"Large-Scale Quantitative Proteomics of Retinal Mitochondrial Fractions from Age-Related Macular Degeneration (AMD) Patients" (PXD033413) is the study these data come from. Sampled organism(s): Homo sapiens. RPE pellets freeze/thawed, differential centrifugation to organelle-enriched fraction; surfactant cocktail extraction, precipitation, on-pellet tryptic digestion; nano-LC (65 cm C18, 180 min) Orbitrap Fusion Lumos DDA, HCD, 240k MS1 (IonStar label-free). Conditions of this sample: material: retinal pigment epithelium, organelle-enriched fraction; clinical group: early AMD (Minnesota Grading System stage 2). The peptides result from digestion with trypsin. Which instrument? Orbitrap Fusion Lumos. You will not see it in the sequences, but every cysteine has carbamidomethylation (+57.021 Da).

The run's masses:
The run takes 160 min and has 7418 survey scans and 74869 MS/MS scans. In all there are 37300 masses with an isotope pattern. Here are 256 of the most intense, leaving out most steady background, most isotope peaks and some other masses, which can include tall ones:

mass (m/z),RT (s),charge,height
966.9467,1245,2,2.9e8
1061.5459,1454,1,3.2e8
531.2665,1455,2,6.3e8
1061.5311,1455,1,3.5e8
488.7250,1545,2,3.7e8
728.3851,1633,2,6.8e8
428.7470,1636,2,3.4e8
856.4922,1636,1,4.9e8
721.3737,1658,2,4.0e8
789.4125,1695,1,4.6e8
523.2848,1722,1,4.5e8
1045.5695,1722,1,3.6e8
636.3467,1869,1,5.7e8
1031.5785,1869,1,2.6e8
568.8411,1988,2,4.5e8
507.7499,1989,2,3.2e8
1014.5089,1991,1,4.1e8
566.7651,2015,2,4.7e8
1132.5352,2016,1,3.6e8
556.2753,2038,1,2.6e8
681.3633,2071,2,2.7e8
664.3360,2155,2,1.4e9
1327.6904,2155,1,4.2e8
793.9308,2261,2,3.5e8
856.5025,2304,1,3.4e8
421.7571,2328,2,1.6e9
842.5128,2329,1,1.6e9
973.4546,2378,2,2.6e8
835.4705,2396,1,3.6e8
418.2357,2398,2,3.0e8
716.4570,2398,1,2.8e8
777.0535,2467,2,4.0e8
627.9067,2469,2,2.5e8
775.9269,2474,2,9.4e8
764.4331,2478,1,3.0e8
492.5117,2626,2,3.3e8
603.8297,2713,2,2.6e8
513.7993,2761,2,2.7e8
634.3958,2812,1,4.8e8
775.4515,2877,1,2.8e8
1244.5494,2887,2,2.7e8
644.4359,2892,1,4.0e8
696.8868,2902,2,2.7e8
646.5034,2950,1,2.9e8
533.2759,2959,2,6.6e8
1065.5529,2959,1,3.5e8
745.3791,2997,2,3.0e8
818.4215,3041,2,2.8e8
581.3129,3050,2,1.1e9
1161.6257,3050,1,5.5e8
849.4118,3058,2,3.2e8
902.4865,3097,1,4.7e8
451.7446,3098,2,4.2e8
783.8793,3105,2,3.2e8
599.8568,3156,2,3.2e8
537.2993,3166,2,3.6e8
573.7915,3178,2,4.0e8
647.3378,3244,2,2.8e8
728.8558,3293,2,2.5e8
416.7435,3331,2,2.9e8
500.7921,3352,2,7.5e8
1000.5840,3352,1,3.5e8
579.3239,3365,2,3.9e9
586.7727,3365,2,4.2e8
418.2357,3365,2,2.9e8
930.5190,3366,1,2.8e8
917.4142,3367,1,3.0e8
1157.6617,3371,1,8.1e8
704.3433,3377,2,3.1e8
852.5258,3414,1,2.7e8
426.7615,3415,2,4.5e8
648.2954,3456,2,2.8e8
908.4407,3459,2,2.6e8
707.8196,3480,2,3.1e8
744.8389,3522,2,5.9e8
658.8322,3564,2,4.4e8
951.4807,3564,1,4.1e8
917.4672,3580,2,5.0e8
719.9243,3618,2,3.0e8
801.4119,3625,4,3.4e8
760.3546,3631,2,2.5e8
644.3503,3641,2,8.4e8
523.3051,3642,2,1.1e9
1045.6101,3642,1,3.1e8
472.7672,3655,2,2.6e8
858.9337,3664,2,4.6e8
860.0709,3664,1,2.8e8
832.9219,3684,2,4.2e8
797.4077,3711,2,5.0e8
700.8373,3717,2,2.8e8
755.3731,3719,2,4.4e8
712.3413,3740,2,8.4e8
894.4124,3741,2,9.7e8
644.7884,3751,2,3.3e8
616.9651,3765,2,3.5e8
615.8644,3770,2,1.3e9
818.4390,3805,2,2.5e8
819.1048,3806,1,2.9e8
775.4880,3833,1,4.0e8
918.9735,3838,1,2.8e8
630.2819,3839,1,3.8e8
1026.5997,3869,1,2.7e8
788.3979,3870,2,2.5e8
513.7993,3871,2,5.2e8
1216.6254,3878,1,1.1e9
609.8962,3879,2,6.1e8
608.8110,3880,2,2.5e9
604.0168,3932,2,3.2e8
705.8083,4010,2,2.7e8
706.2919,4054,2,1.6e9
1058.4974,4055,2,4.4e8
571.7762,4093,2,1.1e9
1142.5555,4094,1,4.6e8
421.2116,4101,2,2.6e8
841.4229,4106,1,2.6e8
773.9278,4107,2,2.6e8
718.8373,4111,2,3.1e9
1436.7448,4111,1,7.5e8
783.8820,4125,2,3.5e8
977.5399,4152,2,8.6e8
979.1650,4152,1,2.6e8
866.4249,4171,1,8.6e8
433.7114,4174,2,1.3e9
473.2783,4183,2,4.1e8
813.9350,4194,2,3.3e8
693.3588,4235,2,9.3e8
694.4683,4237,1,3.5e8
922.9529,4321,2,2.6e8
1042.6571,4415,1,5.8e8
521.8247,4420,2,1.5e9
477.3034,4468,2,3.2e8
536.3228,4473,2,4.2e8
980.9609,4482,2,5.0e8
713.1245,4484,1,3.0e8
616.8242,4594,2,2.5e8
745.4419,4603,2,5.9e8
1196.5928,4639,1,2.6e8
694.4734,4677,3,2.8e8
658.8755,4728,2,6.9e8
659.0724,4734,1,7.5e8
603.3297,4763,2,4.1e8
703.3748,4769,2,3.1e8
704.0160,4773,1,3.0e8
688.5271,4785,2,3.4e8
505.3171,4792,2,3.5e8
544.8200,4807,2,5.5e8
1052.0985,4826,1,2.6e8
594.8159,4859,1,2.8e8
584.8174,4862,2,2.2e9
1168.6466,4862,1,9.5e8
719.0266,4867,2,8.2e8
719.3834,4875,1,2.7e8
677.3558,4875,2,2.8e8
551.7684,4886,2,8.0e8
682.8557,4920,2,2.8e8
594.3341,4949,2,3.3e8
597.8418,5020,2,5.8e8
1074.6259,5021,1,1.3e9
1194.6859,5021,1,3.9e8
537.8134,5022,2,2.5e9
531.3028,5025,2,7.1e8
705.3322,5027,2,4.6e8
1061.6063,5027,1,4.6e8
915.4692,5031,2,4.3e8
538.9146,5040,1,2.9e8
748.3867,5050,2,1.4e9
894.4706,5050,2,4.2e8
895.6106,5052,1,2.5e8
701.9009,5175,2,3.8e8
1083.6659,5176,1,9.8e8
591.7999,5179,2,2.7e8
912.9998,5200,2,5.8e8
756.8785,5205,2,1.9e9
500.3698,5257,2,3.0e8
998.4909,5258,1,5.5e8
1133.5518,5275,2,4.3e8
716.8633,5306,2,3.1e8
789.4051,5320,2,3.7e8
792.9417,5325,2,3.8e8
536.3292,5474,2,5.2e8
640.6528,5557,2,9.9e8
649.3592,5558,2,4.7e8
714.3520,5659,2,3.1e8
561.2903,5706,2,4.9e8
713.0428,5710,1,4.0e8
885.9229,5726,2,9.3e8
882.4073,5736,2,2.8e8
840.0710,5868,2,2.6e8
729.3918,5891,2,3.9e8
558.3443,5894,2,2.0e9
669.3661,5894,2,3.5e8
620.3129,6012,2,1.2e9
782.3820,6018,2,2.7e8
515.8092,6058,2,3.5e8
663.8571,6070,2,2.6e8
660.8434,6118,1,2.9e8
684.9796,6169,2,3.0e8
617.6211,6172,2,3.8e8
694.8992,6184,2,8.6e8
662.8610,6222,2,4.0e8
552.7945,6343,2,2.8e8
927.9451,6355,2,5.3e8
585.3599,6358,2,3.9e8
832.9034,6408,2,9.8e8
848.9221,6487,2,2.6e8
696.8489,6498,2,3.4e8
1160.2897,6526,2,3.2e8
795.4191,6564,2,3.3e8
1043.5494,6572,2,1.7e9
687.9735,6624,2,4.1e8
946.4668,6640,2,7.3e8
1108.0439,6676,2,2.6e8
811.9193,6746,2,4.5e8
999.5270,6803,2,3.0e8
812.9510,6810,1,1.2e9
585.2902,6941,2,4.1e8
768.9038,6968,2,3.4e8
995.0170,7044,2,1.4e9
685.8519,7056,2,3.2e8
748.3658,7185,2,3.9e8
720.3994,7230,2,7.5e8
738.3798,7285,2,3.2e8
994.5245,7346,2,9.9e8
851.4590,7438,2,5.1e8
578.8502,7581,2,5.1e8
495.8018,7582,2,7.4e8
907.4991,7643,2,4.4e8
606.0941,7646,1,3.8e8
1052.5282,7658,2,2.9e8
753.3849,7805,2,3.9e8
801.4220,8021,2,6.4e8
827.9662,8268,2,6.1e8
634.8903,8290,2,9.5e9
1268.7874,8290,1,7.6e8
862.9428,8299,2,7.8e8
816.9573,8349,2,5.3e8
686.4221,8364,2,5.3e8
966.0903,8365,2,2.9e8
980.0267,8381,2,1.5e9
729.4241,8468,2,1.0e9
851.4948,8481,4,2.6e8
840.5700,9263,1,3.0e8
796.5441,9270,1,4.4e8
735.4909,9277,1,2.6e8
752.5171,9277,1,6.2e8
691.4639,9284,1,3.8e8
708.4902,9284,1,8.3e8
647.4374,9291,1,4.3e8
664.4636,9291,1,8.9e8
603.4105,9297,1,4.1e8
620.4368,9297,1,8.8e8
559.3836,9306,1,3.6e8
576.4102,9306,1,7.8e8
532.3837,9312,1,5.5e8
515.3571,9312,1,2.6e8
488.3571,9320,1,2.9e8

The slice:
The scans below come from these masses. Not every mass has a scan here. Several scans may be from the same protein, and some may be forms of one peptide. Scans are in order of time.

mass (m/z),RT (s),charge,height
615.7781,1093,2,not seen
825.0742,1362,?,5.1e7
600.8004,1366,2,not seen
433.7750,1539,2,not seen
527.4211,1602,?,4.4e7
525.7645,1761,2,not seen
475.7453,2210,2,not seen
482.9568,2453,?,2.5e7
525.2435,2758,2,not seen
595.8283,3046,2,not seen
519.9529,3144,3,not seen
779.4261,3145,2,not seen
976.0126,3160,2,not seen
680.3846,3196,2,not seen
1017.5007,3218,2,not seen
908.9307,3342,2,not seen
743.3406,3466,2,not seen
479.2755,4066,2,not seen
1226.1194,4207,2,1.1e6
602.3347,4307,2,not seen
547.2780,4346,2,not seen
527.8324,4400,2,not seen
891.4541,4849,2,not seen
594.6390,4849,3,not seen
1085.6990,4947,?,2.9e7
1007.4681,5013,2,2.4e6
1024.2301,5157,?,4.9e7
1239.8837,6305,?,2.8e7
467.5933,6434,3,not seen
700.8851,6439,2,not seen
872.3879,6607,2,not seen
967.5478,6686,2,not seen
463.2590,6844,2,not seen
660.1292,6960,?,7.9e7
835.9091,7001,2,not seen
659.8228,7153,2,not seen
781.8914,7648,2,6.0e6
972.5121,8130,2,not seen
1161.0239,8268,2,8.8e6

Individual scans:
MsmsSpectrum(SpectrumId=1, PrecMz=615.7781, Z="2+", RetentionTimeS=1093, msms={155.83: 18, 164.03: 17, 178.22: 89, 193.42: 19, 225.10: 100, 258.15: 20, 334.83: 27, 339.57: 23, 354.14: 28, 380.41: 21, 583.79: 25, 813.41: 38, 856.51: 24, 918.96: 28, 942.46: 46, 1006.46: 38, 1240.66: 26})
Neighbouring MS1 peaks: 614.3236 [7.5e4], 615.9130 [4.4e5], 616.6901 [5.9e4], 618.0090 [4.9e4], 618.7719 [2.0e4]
Labelled peaks:
1006.46: y_8
225.10: b_2
354.14: b_3
258.15: y_2-64
942.46: y_8-64
Candidate peptides:
1. SHEAQVQEM(ox)R: 0.60
Source protein: Myosin-11 (MYH11, P35749), if the peptide is right

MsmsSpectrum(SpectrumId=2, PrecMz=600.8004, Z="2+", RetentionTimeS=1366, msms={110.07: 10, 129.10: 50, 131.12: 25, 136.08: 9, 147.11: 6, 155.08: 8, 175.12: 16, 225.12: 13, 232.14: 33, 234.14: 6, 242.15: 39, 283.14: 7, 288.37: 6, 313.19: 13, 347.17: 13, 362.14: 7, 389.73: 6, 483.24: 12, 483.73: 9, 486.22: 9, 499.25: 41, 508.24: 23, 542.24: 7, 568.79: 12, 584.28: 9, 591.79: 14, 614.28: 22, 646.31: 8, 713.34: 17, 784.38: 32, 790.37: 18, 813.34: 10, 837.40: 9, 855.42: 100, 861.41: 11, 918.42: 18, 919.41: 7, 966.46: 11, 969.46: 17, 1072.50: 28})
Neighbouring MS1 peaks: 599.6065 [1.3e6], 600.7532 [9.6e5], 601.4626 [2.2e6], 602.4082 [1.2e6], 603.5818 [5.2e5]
Labelled peaks:
175.12: y_1
232.14: y_2
347.17: y_3
646.31: y_6
790.37: y_8
861.41: y_9
918.42: y_10
508.24: y_11^2+
1072.50: y_12
969.46: b_11
591.79: precursor-18^2+
283.14: internal-GPGA
Candidate peptides:
1. KGPGAGSALDDGR: 0.99
Source protein: AP-2 complex subunit alpha-1 (AP2A1, O95782)

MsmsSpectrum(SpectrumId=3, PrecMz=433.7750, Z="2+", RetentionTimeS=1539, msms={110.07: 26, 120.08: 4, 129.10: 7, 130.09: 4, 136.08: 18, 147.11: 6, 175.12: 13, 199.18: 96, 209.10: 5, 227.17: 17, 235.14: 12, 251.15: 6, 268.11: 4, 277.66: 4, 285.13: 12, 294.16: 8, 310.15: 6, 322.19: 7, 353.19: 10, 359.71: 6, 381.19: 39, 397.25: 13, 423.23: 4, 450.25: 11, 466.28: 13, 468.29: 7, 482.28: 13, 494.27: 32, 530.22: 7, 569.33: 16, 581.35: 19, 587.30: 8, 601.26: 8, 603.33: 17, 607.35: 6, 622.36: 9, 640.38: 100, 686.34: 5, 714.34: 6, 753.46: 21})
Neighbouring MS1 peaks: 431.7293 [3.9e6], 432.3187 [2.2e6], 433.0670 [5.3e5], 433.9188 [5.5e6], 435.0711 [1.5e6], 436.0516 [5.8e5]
Labelled peaks:
147.11: y_1
397.25: y_3
468.29: y_4
569.33: y_5
640.38: y_6
753.46: y_7
227.17: b_2
607.35: b_6
129.10: y_1-18
130.09: y_1-17
622.36: y_6-18
199.18: a_2
209.10: internal-AH
251.15: internal-HI
310.15: internal-TAH
322.19: internal-AHI
381.19: internal-ATAH
423.23: internal-TAHI
110.07: imm(H)
Candidate peptides:
1. IIATAHIK: 0.99
Source protein: Proton-coupled zinc antiporter SLC30A1 (SLC30A1, Q9Y6M5)

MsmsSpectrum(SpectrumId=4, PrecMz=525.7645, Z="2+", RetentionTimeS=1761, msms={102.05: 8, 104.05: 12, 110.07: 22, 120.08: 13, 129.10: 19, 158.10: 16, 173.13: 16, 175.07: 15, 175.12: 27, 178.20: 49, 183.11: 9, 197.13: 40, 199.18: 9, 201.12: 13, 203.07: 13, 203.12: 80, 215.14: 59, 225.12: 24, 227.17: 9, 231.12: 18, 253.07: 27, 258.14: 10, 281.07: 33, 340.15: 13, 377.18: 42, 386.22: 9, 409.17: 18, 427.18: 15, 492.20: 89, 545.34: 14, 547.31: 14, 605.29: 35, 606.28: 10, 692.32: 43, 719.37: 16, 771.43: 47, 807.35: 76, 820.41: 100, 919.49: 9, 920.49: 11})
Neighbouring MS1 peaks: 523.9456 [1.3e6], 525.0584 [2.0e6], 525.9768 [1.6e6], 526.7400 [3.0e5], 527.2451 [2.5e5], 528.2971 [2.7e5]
Labelled peaks:
175.12: y_1
547.31: y_5
719.37: y_7
820.41: y_8
919.49: y_9
231.12: b_2
203.12: a_2
258.14: internal-VTG
104.05: imm(M)
Candidate peptides:
1. MVTGDTLASR: 0.99
Source protein: Phospholipid-transporting ATPase ABCA7 (ABCA7, Q8IZY2)

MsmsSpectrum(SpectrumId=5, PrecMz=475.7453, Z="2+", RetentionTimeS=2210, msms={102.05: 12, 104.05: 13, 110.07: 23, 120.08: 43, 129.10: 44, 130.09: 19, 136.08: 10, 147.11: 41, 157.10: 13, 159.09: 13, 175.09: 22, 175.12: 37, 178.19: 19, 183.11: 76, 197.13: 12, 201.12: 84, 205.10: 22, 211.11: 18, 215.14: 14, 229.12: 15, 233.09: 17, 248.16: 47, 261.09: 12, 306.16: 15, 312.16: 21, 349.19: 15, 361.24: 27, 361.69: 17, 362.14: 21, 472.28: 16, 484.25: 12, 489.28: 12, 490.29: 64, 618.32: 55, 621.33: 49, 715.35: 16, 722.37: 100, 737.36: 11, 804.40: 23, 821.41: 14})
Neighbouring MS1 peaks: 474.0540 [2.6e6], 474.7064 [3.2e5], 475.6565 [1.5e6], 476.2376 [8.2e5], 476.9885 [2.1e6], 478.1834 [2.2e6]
Labelled peaks:
147.11: y_1
248.16: y_2
361.24: y_3
490.29: y_4
621.33: y_5
722.37: y_6
361.69: y_6^2+
229.12: b_2
129.10: y_1-18
130.09: y_1-17
472.28: y_4-18
211.11: b_2-18
312.16: b_3-18
102.05: a_1
201.12: a_2
197.13: internal-LT-18
205.10: internal-TM-28
215.14: internal-LT
233.09: internal-TM
261.09: internal-ME
362.14: internal-TME
104.05: imm(M)
Candidate peptides:
1. EVTMELTK: 0.99
Source protein: Protein tweety homolog 2 (TTYH2, Q9BSA4)

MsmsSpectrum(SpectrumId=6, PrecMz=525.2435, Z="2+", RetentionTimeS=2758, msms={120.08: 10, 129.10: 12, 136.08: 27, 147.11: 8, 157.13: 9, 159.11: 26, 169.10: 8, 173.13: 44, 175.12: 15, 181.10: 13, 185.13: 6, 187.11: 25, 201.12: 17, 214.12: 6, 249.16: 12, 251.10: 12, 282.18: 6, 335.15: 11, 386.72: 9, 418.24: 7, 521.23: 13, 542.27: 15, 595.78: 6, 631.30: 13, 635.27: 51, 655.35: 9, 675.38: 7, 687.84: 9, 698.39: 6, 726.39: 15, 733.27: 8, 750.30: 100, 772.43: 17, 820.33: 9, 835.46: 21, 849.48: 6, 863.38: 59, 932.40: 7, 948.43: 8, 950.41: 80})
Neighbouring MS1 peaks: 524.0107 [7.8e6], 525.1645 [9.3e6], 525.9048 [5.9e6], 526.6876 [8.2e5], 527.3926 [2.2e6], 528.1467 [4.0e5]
Labelled peaks:
175.12: y_1
335.15: y_2
521.23: y_3
635.27: y_4
750.30: y_5
863.38: y_6
950.41: y_7
187.11: b_2
733.27: y_5-17
932.40: y_7-18
169.10: b_2-18
282.18: b_3-18
159.11: a_2
173.13: internal-SI-28
201.12: internal-SI
Candidate peptides:
1. VSIDNWCR: 0.99
Source protein: Amyloid beta precursor like protein 2 (APLP2, Q06481)

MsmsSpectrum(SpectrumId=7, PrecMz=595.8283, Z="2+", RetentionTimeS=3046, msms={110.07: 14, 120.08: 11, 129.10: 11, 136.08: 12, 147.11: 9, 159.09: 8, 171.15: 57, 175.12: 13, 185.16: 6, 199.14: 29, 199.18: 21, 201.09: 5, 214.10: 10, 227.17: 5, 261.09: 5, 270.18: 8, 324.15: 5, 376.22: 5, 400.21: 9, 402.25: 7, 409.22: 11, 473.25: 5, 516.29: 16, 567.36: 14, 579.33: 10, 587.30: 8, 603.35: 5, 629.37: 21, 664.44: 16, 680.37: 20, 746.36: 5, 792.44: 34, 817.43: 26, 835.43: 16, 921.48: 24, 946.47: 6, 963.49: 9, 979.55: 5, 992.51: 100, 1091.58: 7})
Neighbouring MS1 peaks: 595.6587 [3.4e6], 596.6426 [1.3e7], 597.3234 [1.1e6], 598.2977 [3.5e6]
Labelled peaks:
175.12: y_1
402.25: y_4
516.29: y_5
629.37: y_6
792.44: y_7
921.48: y_8
992.51: y_9
1091.58: y_10
199.14: b_2
270.18: b_3
171.15: a_2
201.09: internal-AE
136.08: imm(Y)
Candidate peptides:
1. VVAEYLNGAVR: 0.99
Source protein: Large ribosomal subunit protein mL43 (MRPL43, Q8N983)
Probably co-isolated: LLQTMNLTQK/2 at m/z 595.33, with y_1 147.11, b_2 227.17, y_3 376.22, y_5 603.35, y_7 835.43, y_8 963.49

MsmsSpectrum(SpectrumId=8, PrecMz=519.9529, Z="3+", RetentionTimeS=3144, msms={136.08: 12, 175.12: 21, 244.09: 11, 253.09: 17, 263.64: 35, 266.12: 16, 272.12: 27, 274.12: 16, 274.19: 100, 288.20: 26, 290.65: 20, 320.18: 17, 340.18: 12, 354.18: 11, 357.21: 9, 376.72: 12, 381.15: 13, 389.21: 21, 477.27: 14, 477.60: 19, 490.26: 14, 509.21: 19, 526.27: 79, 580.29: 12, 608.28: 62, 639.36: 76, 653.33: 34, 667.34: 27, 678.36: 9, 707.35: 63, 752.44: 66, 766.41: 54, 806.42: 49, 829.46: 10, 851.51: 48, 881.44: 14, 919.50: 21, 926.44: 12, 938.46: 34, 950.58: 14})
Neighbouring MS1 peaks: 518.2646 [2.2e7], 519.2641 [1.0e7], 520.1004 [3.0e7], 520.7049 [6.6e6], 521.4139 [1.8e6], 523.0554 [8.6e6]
Labelled peaks:
175.12: y_1
274.19: y_2
389.21: y_3
526.27: y_4
263.64: y_4^2+
639.36: y_5
320.18: y_5^2+
752.44: y_6
376.72: y_6^2+
851.51: y_7
950.58: y_8
477.27: y_12^3+
266.12: b_3
381.15: b_4
509.21: b_5
608.28: b_6
707.35: b_7
354.18: b_7^2+
806.42: b_8
919.50: b_9
244.09: internal-DQ
253.09: internal-HD
477.60: y_12^3+ iso1
Candidate peptides:
1. AGHDQVVVLLHDVR: 0.99
Source protein: Cytochrome b-245 chaperone 1 (CYBC1, Q9BQA9)

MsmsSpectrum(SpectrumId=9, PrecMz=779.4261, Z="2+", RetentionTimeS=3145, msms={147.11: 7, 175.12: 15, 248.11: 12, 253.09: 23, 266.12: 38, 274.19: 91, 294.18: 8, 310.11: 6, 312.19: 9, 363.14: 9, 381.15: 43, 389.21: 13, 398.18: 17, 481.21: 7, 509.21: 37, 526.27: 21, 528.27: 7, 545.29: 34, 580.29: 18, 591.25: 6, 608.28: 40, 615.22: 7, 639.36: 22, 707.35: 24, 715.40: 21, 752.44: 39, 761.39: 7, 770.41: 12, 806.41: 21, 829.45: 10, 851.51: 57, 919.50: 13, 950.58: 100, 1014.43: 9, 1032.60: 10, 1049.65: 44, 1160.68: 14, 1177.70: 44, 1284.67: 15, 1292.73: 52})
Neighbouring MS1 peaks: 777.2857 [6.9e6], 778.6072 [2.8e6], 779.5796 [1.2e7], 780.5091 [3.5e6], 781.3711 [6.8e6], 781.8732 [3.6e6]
The same neutral mass as scan 8, in a different charge state and at about the same time. Shared peaks include scan 8's y_1, y_2, y_3, y_4, y_5, y_6, y_7 and y_8.
Labelled peaks:
175.12: y_1
274.19: y_2
389.21: y_3
526.27: y_4
639.36: y_5
752.44: y_6
851.51: y_7
950.58: y_8
1049.65: y_9
1177.70: y_10
1292.73: y_11
715.40: y_12^2+
266.12: b_3
381.15: b_4
509.21: b_5
608.28: b_6
707.35: b_7
806.41: b_8
919.50: b_9
1284.67: b_12
1160.68: y_10-17
248.11: b_3-18
363.14: b_4-18
591.25: b_6-17
481.21: a_5
580.29: a_6
253.09: internal-HD
310.11: internal-GHD
Candidate peptides:
1. AGHDQVVVLLHDVR: 0.99
Source protein: Cytochrome b-245 chaperone 1 (CYBC1, Q9BQA9)

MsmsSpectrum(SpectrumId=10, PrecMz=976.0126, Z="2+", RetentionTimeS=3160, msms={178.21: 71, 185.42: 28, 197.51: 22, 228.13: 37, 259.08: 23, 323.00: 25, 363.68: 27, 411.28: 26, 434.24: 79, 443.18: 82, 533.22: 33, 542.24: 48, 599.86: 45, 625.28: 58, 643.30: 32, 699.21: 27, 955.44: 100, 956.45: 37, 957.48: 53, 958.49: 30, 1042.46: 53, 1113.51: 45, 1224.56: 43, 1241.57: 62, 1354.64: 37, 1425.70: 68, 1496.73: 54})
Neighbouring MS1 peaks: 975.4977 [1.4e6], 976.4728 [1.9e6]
Labelled peaks:
533.22: y_4
955.44: y_8
1042.46: y_9
1113.51: y_10
1241.57: y_11
1354.64: y_12
1425.70: y_13
1496.73: y_14
1224.56: y_11-17
Candidate peptides:
1. KVQVAALQASPPLDQDDR: 0.90
Source protein: Tight junction protein 2 (TJP2, Q9UDY2)

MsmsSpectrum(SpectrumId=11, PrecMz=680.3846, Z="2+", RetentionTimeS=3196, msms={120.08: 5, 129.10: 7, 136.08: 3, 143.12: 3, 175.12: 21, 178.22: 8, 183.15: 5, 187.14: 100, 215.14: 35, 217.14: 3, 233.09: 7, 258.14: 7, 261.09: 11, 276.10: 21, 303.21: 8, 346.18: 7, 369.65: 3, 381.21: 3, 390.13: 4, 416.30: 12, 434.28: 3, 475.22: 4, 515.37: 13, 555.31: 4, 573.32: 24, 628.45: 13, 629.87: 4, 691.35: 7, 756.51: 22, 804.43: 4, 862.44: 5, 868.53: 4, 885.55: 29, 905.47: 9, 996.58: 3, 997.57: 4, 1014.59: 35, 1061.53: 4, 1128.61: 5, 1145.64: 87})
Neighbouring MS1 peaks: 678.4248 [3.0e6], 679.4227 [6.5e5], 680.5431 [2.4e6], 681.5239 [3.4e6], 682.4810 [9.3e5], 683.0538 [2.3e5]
Labelled peaks:
175.12: y_1
303.21: y_2
416.30: y_3
515.37: y_4
628.45: y_5
756.51: y_6
885.55: y_7
1014.59: y_8
1145.64: y_9
573.32: y_9^2+
629.87: y_10^2+
215.14: b_2
346.18: b_3
475.22: b_4
868.53: y_7-17
434.28: y_7-18^2+
996.58: y_8-18
997.57: y_8-17
1128.61: y_9-17
187.14: a_2
233.09: internal-ME-28
261.09: internal-ME
390.13: internal-MEE
Candidate peptides:
1. TIMEEQLVLKR: 0.99
Source protein: Complex I assembly factor ACAD9, mitochondrial (ACAD9, Q9H845)

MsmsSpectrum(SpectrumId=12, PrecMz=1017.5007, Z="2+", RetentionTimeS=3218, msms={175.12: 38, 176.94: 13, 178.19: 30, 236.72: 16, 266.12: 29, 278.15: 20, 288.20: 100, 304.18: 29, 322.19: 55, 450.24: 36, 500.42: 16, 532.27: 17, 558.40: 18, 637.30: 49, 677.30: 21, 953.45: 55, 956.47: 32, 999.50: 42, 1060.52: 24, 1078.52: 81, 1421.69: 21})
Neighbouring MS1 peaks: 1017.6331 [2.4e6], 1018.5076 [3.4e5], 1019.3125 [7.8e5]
Labelled peaks:
278.15: y_2
637.30: y_5
1078.52: y_9
1421.69: y_12
322.19: b_3
450.24: b_4
956.47: b_8
304.18: b_3-18
266.12: internal-HQ
Candidate peptides:
1. ALHQYTLEPSEKPFDMK: 0.90
Source protein: Coatomer subunit gamma-2 (COPG2, Q9UBF2)

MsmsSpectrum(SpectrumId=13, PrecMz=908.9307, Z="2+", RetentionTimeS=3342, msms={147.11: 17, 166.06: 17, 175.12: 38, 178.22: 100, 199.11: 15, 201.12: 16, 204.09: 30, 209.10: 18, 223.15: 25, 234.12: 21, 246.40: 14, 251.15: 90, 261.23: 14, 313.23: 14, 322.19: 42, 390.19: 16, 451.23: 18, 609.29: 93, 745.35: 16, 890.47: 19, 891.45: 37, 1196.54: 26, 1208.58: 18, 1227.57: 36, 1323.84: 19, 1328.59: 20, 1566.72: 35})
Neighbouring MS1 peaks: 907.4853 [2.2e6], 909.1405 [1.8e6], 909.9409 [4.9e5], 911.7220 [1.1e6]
Labelled peaks:
147.11: y_1
609.29: y_5
1196.54: y_10
1566.72: y_14
251.15: b_2
322.19: b_3
451.23: b_4
1208.58: b_11
223.15: a_2
209.10: internal-HA
Candidate peptides:
1. LHAEGIDLTEEPYSDK: 0.90
Source protein: SAM and SH3 domain-containing protein 1 (SASH1, O94885)

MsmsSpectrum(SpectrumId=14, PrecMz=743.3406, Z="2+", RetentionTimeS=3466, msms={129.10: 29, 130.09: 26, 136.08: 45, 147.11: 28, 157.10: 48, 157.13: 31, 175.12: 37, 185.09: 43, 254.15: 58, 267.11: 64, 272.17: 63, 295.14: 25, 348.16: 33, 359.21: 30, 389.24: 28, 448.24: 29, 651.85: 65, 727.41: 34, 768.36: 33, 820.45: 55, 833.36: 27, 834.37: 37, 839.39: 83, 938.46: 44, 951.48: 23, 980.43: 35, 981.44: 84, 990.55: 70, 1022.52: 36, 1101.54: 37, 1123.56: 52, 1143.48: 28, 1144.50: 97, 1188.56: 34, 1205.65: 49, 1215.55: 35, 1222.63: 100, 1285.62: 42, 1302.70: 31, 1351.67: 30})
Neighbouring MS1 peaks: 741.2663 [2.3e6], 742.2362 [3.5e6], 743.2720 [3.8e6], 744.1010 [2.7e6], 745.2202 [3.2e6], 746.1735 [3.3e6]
Labelled peaks:
175.12: y_1
272.17: y_2
359.21: y_3
833.36: y_7
980.43: y_8
1143.48: y_9
254.15: b_3-18
136.08: imm(Y)
Candidate peptides:
1. ASLAYFCQADSPR: 0.99
Source protein: Thioredoxin domain-containing protein 16 (TXNDC16, Q9P2K2)

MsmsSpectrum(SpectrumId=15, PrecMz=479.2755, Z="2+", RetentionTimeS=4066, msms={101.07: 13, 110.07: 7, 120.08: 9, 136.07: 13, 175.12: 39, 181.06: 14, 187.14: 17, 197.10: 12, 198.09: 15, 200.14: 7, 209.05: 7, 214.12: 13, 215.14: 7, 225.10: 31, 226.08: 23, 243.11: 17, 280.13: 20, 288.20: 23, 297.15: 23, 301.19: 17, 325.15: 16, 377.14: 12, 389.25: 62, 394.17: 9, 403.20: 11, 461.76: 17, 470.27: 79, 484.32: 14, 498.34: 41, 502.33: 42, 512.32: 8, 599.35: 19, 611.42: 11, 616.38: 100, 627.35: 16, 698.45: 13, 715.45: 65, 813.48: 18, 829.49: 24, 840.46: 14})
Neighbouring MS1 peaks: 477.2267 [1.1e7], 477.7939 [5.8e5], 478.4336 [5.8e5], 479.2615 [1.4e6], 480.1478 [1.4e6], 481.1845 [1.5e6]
Labelled peaks:
175.12: y_1
288.20: y_2
389.25: y_3
502.33: y_4
616.38: y_5
715.45: y_6
829.49: y_7
243.11: b_2
484.32: y_4-18
599.35: y_5-17
225.10: b_2-18
226.08: b_2-17
325.15: b_3-17
101.07: a_1
470.27: precursor-18^2+
187.14: internal-IT-28
214.12: internal-NV
215.14: internal-IT
Candidate peptides:
1. QNVNITLR: 0.99
Source protein: Prohibitin 1 (PHB1, P35232)

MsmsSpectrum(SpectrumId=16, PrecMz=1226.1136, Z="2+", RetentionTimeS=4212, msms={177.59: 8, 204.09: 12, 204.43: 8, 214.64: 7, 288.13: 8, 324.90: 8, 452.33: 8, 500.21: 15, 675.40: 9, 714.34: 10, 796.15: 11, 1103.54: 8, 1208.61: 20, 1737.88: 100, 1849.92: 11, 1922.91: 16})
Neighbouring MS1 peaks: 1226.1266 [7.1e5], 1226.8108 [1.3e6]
Labelled peaks:
1737.88: y_13
714.34: b_7
Candidate peptides:
1. MAPSRNGM(ox)VLKPHFHKDWQR: 0.45
2. M(ox)APSRNGMVLKPHFHKDWQR: 0.15
Source protein: Large ribosomal subunit protein eL13 (RPL13, P26373), if the peptide is right

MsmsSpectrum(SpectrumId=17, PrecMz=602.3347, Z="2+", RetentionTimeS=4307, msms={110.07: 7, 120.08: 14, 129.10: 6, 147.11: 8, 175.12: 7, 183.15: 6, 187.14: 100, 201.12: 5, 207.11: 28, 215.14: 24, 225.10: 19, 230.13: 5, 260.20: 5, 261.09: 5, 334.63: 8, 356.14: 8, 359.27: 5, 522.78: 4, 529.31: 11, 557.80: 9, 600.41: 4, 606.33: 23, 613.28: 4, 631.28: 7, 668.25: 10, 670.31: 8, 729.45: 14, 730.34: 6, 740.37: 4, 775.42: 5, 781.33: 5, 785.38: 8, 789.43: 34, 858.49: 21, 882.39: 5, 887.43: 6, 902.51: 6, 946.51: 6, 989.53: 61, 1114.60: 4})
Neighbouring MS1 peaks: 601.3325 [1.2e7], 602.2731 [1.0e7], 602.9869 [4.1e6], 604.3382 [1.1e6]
Compared with scan 11, the neutral mass is about 156.10 Da lighter. Shared peaks include scan 11's b_2. Shifted by that mass: scan 11's y_2 to 147.11 (y_1 here), y_3 to 260.20 (y_2 here), y_4 to 359.27 (y_3 here), y_6 to 600.41 (y_5 here), y_7 to 729.45 (y_6 here).
Labelled peaks:
147.11: y_1
260.20: y_2
359.27: y_3
600.41: y_5
729.45: y_6
858.49: y_7
989.53: y_8
215.14: b_2
129.10: y_1-18
187.14: a_2
261.09: internal-ME
Candidate peptides:
1. TIMEEQLVLK: 0.99
Source protein: Complex I assembly factor ACAD9, mitochondrial (ACAD9, Q9H845)
Probably co-isolated: RQPCAGPDTPIPPASHFSLSLR/4 at m/z 601.81, with y_1 175.12, b_6 670.31, b_8 882.39, y_8 946.51, y_10 1114.60

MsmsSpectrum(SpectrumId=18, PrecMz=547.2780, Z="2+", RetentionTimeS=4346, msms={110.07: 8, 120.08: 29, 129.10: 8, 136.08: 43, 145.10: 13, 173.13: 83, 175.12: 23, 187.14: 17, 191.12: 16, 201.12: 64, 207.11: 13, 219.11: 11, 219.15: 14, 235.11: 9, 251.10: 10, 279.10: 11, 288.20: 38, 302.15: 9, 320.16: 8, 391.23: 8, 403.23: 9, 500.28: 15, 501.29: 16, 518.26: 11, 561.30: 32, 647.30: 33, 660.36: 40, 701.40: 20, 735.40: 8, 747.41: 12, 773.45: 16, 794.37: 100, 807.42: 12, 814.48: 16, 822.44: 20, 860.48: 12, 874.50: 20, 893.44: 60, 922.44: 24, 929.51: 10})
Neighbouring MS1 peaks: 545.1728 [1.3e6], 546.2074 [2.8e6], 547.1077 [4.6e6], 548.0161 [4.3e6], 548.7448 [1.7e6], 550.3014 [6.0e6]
Labelled peaks:
175.12: y_1
288.20: y_2
403.23: y_3
518.26: y_4
647.30: y_5
794.37: y_6
893.44: y_7
201.12: b_2
173.13: a_2
120.08: imm(F)
Candidate peptides:
1. SLVFEDDLR: 0.99
Source protein: Procollagen galactosyltransferase 1 (COLGALT1, Q8NBJ5)

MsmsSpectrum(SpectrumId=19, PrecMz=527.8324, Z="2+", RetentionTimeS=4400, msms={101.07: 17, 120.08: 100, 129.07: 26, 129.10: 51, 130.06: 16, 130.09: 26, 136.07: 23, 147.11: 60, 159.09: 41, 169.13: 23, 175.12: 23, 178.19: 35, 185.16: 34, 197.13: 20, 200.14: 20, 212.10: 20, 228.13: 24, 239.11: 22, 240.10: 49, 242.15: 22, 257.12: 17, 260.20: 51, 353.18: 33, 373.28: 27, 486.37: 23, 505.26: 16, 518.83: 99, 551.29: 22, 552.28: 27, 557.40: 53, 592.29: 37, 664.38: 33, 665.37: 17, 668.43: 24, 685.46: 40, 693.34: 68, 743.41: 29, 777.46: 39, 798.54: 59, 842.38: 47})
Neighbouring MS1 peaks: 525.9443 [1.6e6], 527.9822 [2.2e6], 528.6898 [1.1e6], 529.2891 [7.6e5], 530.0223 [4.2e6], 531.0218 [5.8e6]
Labelled peaks:
147.11: y_1
260.20: y_2
373.28: y_3
486.37: y_4
557.40: y_5
685.46: y_6
798.54: y_7
257.12: b_2
129.10: y_1-18
130.09: y_1-17
668.43: y_6-17
239.11: b_2-18
240.10: b_2-17
353.18: b_3-17
551.29: b_5-18
552.28: b_5-17
664.38: b_6-18
665.37: b_6-17
777.46: b_7-18
101.07: a_1
518.83: precursor-18^2+
242.15: internal-QL
Candidate peptides:
1. QQLQALLLK: 0.99
Source protein: Phospholipid-transporting ATPase ABCA7 (ABCA7, Q8IZY2)
Probably co-isolated: KLLDSWFTSTQEK/3 at m/z 528.27, with y_4 505.26, y_5 592.29, y_6 693.34, b_6 743.41

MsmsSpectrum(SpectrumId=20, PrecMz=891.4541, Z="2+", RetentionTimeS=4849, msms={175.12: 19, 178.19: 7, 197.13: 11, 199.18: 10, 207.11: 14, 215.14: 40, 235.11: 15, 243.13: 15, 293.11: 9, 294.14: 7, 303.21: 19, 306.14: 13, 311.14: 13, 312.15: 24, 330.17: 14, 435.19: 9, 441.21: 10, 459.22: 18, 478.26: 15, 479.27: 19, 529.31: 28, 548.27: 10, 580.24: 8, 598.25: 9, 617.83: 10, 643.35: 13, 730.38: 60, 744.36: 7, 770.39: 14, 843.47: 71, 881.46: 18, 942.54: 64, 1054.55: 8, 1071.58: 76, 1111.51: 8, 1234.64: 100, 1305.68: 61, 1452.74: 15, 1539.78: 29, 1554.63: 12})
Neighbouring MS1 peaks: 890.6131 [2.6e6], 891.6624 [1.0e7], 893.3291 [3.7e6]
Labelled peaks:
175.12: y_1
303.21: y_2
529.31: y_4
643.35: y_5
730.38: y_6
843.47: y_7
942.54: y_8
1071.58: y_9
1234.64: y_10
617.83: y_10^2+
1305.68: y_11
1452.74: y_12
1539.78: y_13
770.39: y_13^2+
243.13: b_2
330.17: b_3
548.27: b_5
1054.55: y_9-17
312.15: b_3-18
459.22: b_4-18
215.14: a_2
207.11: internal-SF-28
235.11: internal-SF
293.11: internal-YE
306.14: internal-SFA
Candidate peptides:
1. EISFAYEVLSNPEKR: 0.99
Source protein: DnaJ homolog subfamily A member 2 (DNAJA2, O60884)

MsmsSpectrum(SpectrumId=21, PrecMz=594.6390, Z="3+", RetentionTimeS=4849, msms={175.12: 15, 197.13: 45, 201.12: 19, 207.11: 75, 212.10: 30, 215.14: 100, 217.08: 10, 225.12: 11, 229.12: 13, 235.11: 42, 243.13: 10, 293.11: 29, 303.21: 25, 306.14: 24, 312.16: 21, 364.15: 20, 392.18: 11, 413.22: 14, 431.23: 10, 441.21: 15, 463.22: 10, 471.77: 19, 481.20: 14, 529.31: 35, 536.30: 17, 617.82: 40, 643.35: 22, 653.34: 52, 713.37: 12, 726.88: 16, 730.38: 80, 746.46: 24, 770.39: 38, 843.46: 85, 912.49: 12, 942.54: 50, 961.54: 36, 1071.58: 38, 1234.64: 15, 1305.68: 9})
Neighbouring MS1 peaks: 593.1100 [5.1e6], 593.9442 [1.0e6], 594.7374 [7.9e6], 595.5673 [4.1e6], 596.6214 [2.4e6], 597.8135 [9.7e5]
The same neutral mass as scan 20, at another charge and at about the same time. The peaks in common include that scan's y_6, y_7, y_8, y_9, y_10, y_10^2+, y_11 and y_13^2+.
Labelled peaks:
175.12: y_1
303.21: y_2
529.31: y_4
643.35: y_5
730.38: y_6
843.46: y_7
942.54: y_8
471.77: y_8^2+
1071.58: y_9
536.30: y_9^2+
1234.64: y_10
617.82: y_10^2+
1305.68: y_11
653.34: y_11^2+
726.88: y_12^2+
770.39: y_13^2+
243.13: b_2
225.12: b_2-18
312.16: b_3-18
215.14: a_2
201.12: internal-IS
207.11: internal-SF-28
212.10: internal-NP
229.12: internal-EV
235.11: internal-SF
293.11: internal-YE
306.14: internal-SFA
364.15: internal-AYE
392.18: internal-YEV
463.22: internal-AYEV
Candidate peptides:
1. EISFAYEVLSNPEKR: 0.99
Source protein: DnaJ homolog subfamily A member 2 (DNAJA2, O60884)

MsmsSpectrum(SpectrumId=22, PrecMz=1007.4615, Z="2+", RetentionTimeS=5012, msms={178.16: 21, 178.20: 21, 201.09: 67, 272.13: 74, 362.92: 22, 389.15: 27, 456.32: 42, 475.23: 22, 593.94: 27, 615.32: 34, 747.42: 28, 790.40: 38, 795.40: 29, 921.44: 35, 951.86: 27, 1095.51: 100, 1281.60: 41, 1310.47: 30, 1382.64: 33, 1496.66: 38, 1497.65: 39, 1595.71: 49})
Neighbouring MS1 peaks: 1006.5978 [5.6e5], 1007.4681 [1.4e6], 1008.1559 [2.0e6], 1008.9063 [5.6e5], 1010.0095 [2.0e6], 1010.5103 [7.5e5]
Labelled peaks:
790.40: y_7
921.44: y_8
1095.51: y_10
1281.60: y_11
1382.64: y_12
1496.66: y_13
1595.71: y_14
201.09: b_2
272.13: b_3
Candidate peptides:
1. AEAFVNTWSSMGQETVEK: 0.99
Source protein: COMM domain-containing protein 10 (COMMD10, Q9Y6G5)

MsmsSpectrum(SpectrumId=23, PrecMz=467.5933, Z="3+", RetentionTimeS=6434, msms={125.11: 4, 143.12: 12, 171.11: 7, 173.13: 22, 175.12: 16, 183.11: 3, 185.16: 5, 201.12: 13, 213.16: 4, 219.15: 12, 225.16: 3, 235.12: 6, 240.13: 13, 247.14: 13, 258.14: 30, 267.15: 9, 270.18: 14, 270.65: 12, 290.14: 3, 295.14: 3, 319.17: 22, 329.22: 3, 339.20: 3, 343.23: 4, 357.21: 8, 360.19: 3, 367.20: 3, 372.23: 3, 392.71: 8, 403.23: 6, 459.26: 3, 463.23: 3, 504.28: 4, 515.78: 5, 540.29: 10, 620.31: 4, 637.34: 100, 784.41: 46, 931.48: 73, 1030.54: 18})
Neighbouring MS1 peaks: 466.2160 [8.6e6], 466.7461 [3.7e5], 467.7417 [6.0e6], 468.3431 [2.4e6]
Labelled peaks:
175.12: y_1
290.14: y_2
403.23: y_3
540.29: y_4
270.65: y_4^2+
637.34: y_5
319.17: y_5^2+
784.41: y_6
392.71: y_6^2+
931.48: y_7
1030.54: y_8
515.78: y_8^2+
201.12: b_2
258.14: b_3
620.31: y_5-17
183.11: b_2-18
240.13: b_3-18
173.13: a_2
143.12: internal-GL-28
171.11: internal-GL
185.16: internal-LV-28
213.16: internal-LV
219.15: internal-VF-28
235.12: internal-PH
247.14: internal-VF
267.15: internal-FF-28
270.18: internal-GLV
295.14: internal-FF
357.21: internal-SGLV
463.23: internal-PHLD
Candidate peptides:
1. LSGLVFFPHLDR: 0.99
Source protein: Nuclease EXOG, mitochondrial (EXOG, Q9Y2C4)

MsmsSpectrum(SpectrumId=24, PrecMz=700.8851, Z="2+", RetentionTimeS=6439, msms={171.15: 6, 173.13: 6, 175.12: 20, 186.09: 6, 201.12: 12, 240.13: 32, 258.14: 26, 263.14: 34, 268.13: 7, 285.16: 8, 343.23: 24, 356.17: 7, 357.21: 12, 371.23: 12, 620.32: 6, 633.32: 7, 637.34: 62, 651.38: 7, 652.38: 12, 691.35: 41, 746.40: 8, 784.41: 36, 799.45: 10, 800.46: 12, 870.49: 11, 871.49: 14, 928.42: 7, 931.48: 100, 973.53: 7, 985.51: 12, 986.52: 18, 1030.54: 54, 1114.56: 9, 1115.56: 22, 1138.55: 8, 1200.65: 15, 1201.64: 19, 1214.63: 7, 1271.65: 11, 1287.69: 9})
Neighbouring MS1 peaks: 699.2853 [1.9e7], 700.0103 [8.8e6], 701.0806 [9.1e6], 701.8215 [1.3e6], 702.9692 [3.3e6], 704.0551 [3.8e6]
Same neutral mass as scan 23, at another charge and at about the same time. The peaks in common include scan 23's b_2, b_3, y_1, y_5, y_6, y_7 and y_8.
Labelled peaks:
175.12: y_1
637.34: y_5
784.41: y_6
931.48: y_7
1030.54: y_8
1200.65: y_10
1287.69: y_11
201.12: b_2
258.14: b_3
371.23: b_4
620.32: y_5-17
240.13: b_3-18
173.13: a_2
343.23: a_4
357.21: internal-SGLV
1201.64: y_10 iso1
Candidate peptides:
1. LSGLVFFPHLDR: 0.99
Source protein: Nuclease EXOG, mitochondrial (EXOG, Q9Y2C4)

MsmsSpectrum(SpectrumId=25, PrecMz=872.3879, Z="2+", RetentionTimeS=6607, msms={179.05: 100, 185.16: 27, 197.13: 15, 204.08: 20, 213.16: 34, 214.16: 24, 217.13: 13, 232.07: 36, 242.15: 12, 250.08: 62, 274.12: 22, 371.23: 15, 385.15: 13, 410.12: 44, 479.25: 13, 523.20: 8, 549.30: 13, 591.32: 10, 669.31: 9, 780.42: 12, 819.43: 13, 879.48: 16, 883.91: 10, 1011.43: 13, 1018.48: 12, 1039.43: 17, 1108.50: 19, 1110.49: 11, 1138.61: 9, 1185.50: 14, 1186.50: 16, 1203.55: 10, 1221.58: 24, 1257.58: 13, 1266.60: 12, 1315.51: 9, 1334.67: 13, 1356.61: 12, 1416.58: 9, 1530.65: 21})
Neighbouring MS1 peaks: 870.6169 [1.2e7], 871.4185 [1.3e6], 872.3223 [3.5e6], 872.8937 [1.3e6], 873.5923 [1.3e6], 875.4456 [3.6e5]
Labelled peaks:
179.05: y_1
250.08: y_2
410.12: y_3
523.20: y_4
371.23: b_3
819.43: b_7
1108.50: b_9
1221.58: b_10
1334.67: b_11
232.07: y_2-18
Candidate peptides:
1. EKLDGLYECILCAC: 0.99
Source protein: Succinate dehydrogenase [ubiquinone] iron-sulfur subunit, mitochondrial (SDHB, P21912)

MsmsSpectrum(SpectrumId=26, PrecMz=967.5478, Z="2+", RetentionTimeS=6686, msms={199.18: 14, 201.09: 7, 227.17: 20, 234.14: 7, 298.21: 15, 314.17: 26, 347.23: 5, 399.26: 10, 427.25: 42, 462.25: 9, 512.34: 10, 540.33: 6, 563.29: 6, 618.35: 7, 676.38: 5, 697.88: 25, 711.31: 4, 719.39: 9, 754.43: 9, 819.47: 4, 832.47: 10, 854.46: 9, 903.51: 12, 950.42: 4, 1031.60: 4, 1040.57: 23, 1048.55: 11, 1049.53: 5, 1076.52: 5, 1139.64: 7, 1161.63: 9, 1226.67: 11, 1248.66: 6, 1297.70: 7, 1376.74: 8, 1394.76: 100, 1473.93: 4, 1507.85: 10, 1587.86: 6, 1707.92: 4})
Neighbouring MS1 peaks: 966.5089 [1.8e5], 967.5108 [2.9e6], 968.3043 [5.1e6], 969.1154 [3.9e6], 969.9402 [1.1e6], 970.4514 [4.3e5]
Labelled peaks:
234.14: y_2
347.23: y_3
462.25: y_4
618.35: y_6
719.39: y_7
832.47: y_8
903.51: y_9
1040.57: y_10
1139.64: y_11
1226.67: y_12
1297.70: y_13
1394.76: y_14
697.88: y_14^2+
1507.85: y_15
754.43: y_15^2+
1707.92: y_17
854.46: y_17^2+
227.17: b_2
298.21: b_3
427.25: b_4
540.33: b_5
1031.60: b_10
1587.86: b_16
1376.74: y_14-18
199.18: a_2
399.26: a_4
512.34: a_5
201.09: internal-AE
314.17: internal-LAE
563.29: internal-PASVHA
Candidate peptides:
1. LLAELPASVHALTGVDLSK: 0.99
Source protein: Flotillin-2 (FLOT2, Q14254)

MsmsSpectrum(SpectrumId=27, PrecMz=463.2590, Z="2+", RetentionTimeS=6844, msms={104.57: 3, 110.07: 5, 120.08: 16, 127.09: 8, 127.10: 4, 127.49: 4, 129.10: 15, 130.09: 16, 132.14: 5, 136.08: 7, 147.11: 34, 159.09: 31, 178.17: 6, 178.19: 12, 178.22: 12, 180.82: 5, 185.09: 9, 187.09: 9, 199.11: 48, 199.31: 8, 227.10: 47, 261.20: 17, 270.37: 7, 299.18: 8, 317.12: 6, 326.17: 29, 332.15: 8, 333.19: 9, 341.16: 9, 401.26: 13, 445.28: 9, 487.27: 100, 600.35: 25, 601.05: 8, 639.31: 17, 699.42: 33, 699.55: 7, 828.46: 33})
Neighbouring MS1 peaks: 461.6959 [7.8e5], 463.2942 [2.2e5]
Labelled peaks:
147.11: y_1
333.19: y_2
487.27: y_4
600.35: y_5
699.42: y_6
828.46: y_7
227.10: b_2
326.17: b_3
129.10: y_1-18
130.09: y_1-17
199.11: a_2
341.16: internal-PGW
159.09: imm(W)
Candidate peptides:
1. PEVLPGWK: 0.99
Source protein: MICOS complex subunit MIC60 (IMMT, Q16891)

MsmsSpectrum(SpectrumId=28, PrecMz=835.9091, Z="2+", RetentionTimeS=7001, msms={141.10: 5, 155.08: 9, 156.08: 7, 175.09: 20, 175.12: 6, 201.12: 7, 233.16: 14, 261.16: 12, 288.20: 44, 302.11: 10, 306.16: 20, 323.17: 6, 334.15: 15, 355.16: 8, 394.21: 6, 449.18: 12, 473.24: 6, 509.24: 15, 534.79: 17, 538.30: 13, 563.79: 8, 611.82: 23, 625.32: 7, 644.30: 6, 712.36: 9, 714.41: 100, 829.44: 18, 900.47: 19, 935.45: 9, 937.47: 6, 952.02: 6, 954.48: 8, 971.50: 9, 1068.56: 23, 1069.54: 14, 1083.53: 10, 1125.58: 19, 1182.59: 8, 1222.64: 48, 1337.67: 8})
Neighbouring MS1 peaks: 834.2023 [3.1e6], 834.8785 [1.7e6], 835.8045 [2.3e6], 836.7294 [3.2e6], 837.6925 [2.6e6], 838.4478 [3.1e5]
Labelled peaks:
175.12: y_1
288.20: y_2
714.41: y_6
829.44: y_7
900.47: y_8
971.50: y_9
1068.56: y_10
534.79: y_10^2+
1125.58: y_11
1222.64: y_12
611.82: y_12^2+
1337.67: y_13
334.15: b_2
449.18: b_3
954.48: y_9-17
306.16: a_2
155.08: internal-PG
302.11: internal-WD
355.16: internal-PAAD
394.21: internal-PGPAA
509.24: internal-PGPAAD
Candidate peptides:
1. FWDPGPAADPLTDLR: 0.99
Source protein: Phospholipid-transporting ATPase ABCA7 (ABCA7, Q8IZY2)

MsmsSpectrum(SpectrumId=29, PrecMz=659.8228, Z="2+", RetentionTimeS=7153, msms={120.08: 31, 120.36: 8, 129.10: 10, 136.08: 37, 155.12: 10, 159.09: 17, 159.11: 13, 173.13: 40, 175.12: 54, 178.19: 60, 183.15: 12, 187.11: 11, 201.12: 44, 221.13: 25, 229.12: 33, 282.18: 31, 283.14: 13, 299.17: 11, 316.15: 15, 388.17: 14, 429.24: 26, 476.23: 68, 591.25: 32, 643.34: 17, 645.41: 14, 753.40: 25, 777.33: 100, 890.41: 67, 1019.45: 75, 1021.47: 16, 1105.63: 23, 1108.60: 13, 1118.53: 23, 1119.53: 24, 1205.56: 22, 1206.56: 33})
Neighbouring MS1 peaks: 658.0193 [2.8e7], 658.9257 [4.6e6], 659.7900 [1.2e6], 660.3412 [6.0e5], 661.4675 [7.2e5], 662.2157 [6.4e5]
Labelled peaks:
175.12: y_1
476.23: y_3
591.25: y_4
777.33: y_5
890.41: y_6
1019.45: y_7
1118.53: y_8
1205.56: y_9
201.12: b_2
429.24: b_4
282.18: b_3-18
173.13: a_2
159.11: internal-SV-28
187.11: internal-SV
229.12: internal-VE
316.15: internal-SVE
159.09: imm(W)
1119.53: y_8 iso1
Candidate peptides:
1. LSVEIWDWDR: 0.99
Source protein: Protein kinase C alpha type (PRKCA, P17252)

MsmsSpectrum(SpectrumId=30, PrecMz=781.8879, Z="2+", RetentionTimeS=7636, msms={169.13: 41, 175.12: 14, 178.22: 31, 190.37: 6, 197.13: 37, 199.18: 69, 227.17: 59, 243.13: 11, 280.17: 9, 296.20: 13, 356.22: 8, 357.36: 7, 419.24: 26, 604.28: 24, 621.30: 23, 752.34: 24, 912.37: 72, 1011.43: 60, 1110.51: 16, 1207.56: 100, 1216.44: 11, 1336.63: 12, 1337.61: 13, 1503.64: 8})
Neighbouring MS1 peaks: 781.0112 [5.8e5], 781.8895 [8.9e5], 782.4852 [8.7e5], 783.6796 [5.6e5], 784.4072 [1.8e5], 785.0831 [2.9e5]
Labelled peaks:
175.12: y_1
419.24: y_3
621.30: y_5
752.34: y_6
912.37: y_7
1011.43: y_8
1110.51: y_9
1207.56: y_10
604.28: y_10^2+
227.17: b_2
356.22: b_3
199.18: a_2
169.13: internal-PV-28
197.13: internal-PV
243.13: internal-LE
296.20: internal-PVV
Candidate peptides:
1. LLEPVVCMSDMLR: 0.99
Source protein: Vacuolar protein sorting-associated protein 4A (VPS4A, Q9UN37)

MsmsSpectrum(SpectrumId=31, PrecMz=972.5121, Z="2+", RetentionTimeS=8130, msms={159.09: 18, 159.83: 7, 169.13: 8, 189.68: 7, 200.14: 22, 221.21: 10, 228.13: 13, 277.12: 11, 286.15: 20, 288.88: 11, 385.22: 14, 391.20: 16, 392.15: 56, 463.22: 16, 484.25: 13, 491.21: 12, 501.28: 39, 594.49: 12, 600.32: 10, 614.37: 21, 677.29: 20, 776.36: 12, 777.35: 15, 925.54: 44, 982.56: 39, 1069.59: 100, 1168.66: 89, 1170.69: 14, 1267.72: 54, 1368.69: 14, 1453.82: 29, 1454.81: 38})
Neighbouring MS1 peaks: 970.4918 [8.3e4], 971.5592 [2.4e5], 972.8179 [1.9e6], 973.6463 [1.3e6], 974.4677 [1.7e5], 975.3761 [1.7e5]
Labelled peaks:
501.28: y_4
614.37: y_5
925.54: y_8
982.56: y_9
1069.59: y_10
1168.66: y_11
1267.72: y_12
1453.82: y_13
277.12: b_2
392.15: b_3
491.21: b_4
677.29: b_5
776.36: b_6
484.25: y_4-17
463.22: a_4
286.15: internal-VW
385.22: internal-VWV
159.09: imm(W)
1454.81: y_13 iso1
Candidate peptides:
1. FEDVWVVSGPLTLPQTR: 0.99
Source protein: Nuclease EXOG, mitochondrial (EXOG, Q9Y2C4)

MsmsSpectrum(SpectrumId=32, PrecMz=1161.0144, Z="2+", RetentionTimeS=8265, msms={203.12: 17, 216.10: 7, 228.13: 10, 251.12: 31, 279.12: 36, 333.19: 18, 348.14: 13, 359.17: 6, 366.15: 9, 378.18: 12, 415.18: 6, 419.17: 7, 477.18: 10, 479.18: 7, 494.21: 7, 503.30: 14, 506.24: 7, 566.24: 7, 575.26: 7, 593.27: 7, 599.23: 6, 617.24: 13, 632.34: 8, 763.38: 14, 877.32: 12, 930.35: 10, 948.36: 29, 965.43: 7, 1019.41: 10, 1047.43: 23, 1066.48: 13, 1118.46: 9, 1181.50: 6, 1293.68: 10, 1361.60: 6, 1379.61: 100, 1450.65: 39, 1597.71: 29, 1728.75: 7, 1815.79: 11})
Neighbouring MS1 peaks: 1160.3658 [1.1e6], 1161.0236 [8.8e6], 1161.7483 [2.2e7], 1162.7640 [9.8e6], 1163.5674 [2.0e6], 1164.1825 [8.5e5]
Labelled peaks:
333.19: y_2
503.30: y_4
632.34: y_5
763.38: y_6
965.43: y_8
1066.48: y_9
1181.50: y_10
1379.61: y_12
1450.65: y_13
1597.71: y_14
1728.75: y_15
1815.79: y_16
279.12: b_2
378.18: b_3
506.24: b_4
593.27: b_5
1361.60: y_12-18
575.26: b_5-18
251.12: a_2
216.10: internal-QS
228.13: internal-VQ
348.14: internal-SMF-18
359.17: internal-MVQ
366.15: internal-SMF
415.18: internal-PTDT
494.21: internal-QSMF
617.24: internal-PTDTSD
Candidate peptides:
1. FMVQSMFAPTDTSDMEAVWK: 0.99
Source protein: Vesicle-associated membrane protein-associated protein B/C (VAPB, O95292)

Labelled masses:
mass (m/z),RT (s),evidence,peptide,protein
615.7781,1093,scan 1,SHEAQVQEM(ox)R (uncertain),"MYH11, if the peptide is right"
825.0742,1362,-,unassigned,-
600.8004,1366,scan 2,KGPGAGSALDDGR,AP2A1
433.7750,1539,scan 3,IIATAHIK,SLC30A1
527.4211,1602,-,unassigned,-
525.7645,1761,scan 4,MVTGDTLASR,ABCA7
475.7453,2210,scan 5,EVTMELTK,TTYH2
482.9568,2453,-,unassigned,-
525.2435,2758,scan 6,VSIDNWCR,APLP2
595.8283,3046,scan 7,VVAEYLNGAVR,MRPL43
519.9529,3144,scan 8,AGHDQVVVLLHDVR,CYBC1
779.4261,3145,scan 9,AGHDQVVVLLHDVR,CYBC1
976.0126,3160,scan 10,KVQVAALQASPPLDQDDR,TJP2
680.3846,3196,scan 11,TIMEEQLVLKR,ACAD9
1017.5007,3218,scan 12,ALHQYTLEPSEKPFDMK,COPG2
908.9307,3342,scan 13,LHAEGIDLTEEPYSDK,SASH1
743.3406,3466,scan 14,ASLAYFCQADSPR,TXNDC16
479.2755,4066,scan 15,QNVNITLR,PHB1
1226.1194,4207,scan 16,MAPSRNGM(ox)VLKPHFHKDWQR (only a guess),"RPL13, if the peptide is right"
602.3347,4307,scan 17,TIMEEQLVLK,ACAD9
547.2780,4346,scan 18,SLVFEDDLR,COLGALT1
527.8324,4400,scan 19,QQLQALLLK,ABCA7
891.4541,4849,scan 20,EISFAYEVLSNPEKR,DNAJA2
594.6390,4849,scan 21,EISFAYEVLSNPEKR,DNAJA2
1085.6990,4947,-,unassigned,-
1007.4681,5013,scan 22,AEAFVNTWSSMGQETVEK,COMMD10
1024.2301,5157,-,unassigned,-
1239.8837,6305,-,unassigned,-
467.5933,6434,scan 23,LSGLVFFPHLDR,EXOG
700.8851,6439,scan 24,LSGLVFFPHLDR,EXOG
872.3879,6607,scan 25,EKLDGLYECILCAC,SDHB
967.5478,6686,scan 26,LLAELPASVHALTGVDLSK,FLOT2
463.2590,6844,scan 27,PEVLPGWK,IMMT
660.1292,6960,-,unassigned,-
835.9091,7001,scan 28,FWDPGPAADPLTDLR,ABCA7
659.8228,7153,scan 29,LSVEIWDWDR,PRKCA
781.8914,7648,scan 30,LLEPVVCMSDMLR,VPS4A
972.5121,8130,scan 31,FEDVWVVSGPLTLPQTR,EXOG
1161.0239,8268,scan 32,FMVQSMFAPTDTSDMEAVWK,VAPB

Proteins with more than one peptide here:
- Scans 4, 19 and 28: 3 peptides of Phospholipid-transporting ATPase ABCA7 (ABCA7, Q8IZY2). These scans cover residues 483-497, 1219-1227 and 1839-1848 of its 2146 residues.
- Scans 11 and 17: 2 peptides of Complex I assembly factor ACAD9, mitochondrial (ACAD9, Q9H845). These scans cover residues 522-532 of its 621 residues.
- Scans 23, 24 and 31: 2 peptides of Nuclease EXOG, mitochondrial (EXOG, Q9Y2C4). These scans cover residues 189-205 and 275-286 of its 368 residues.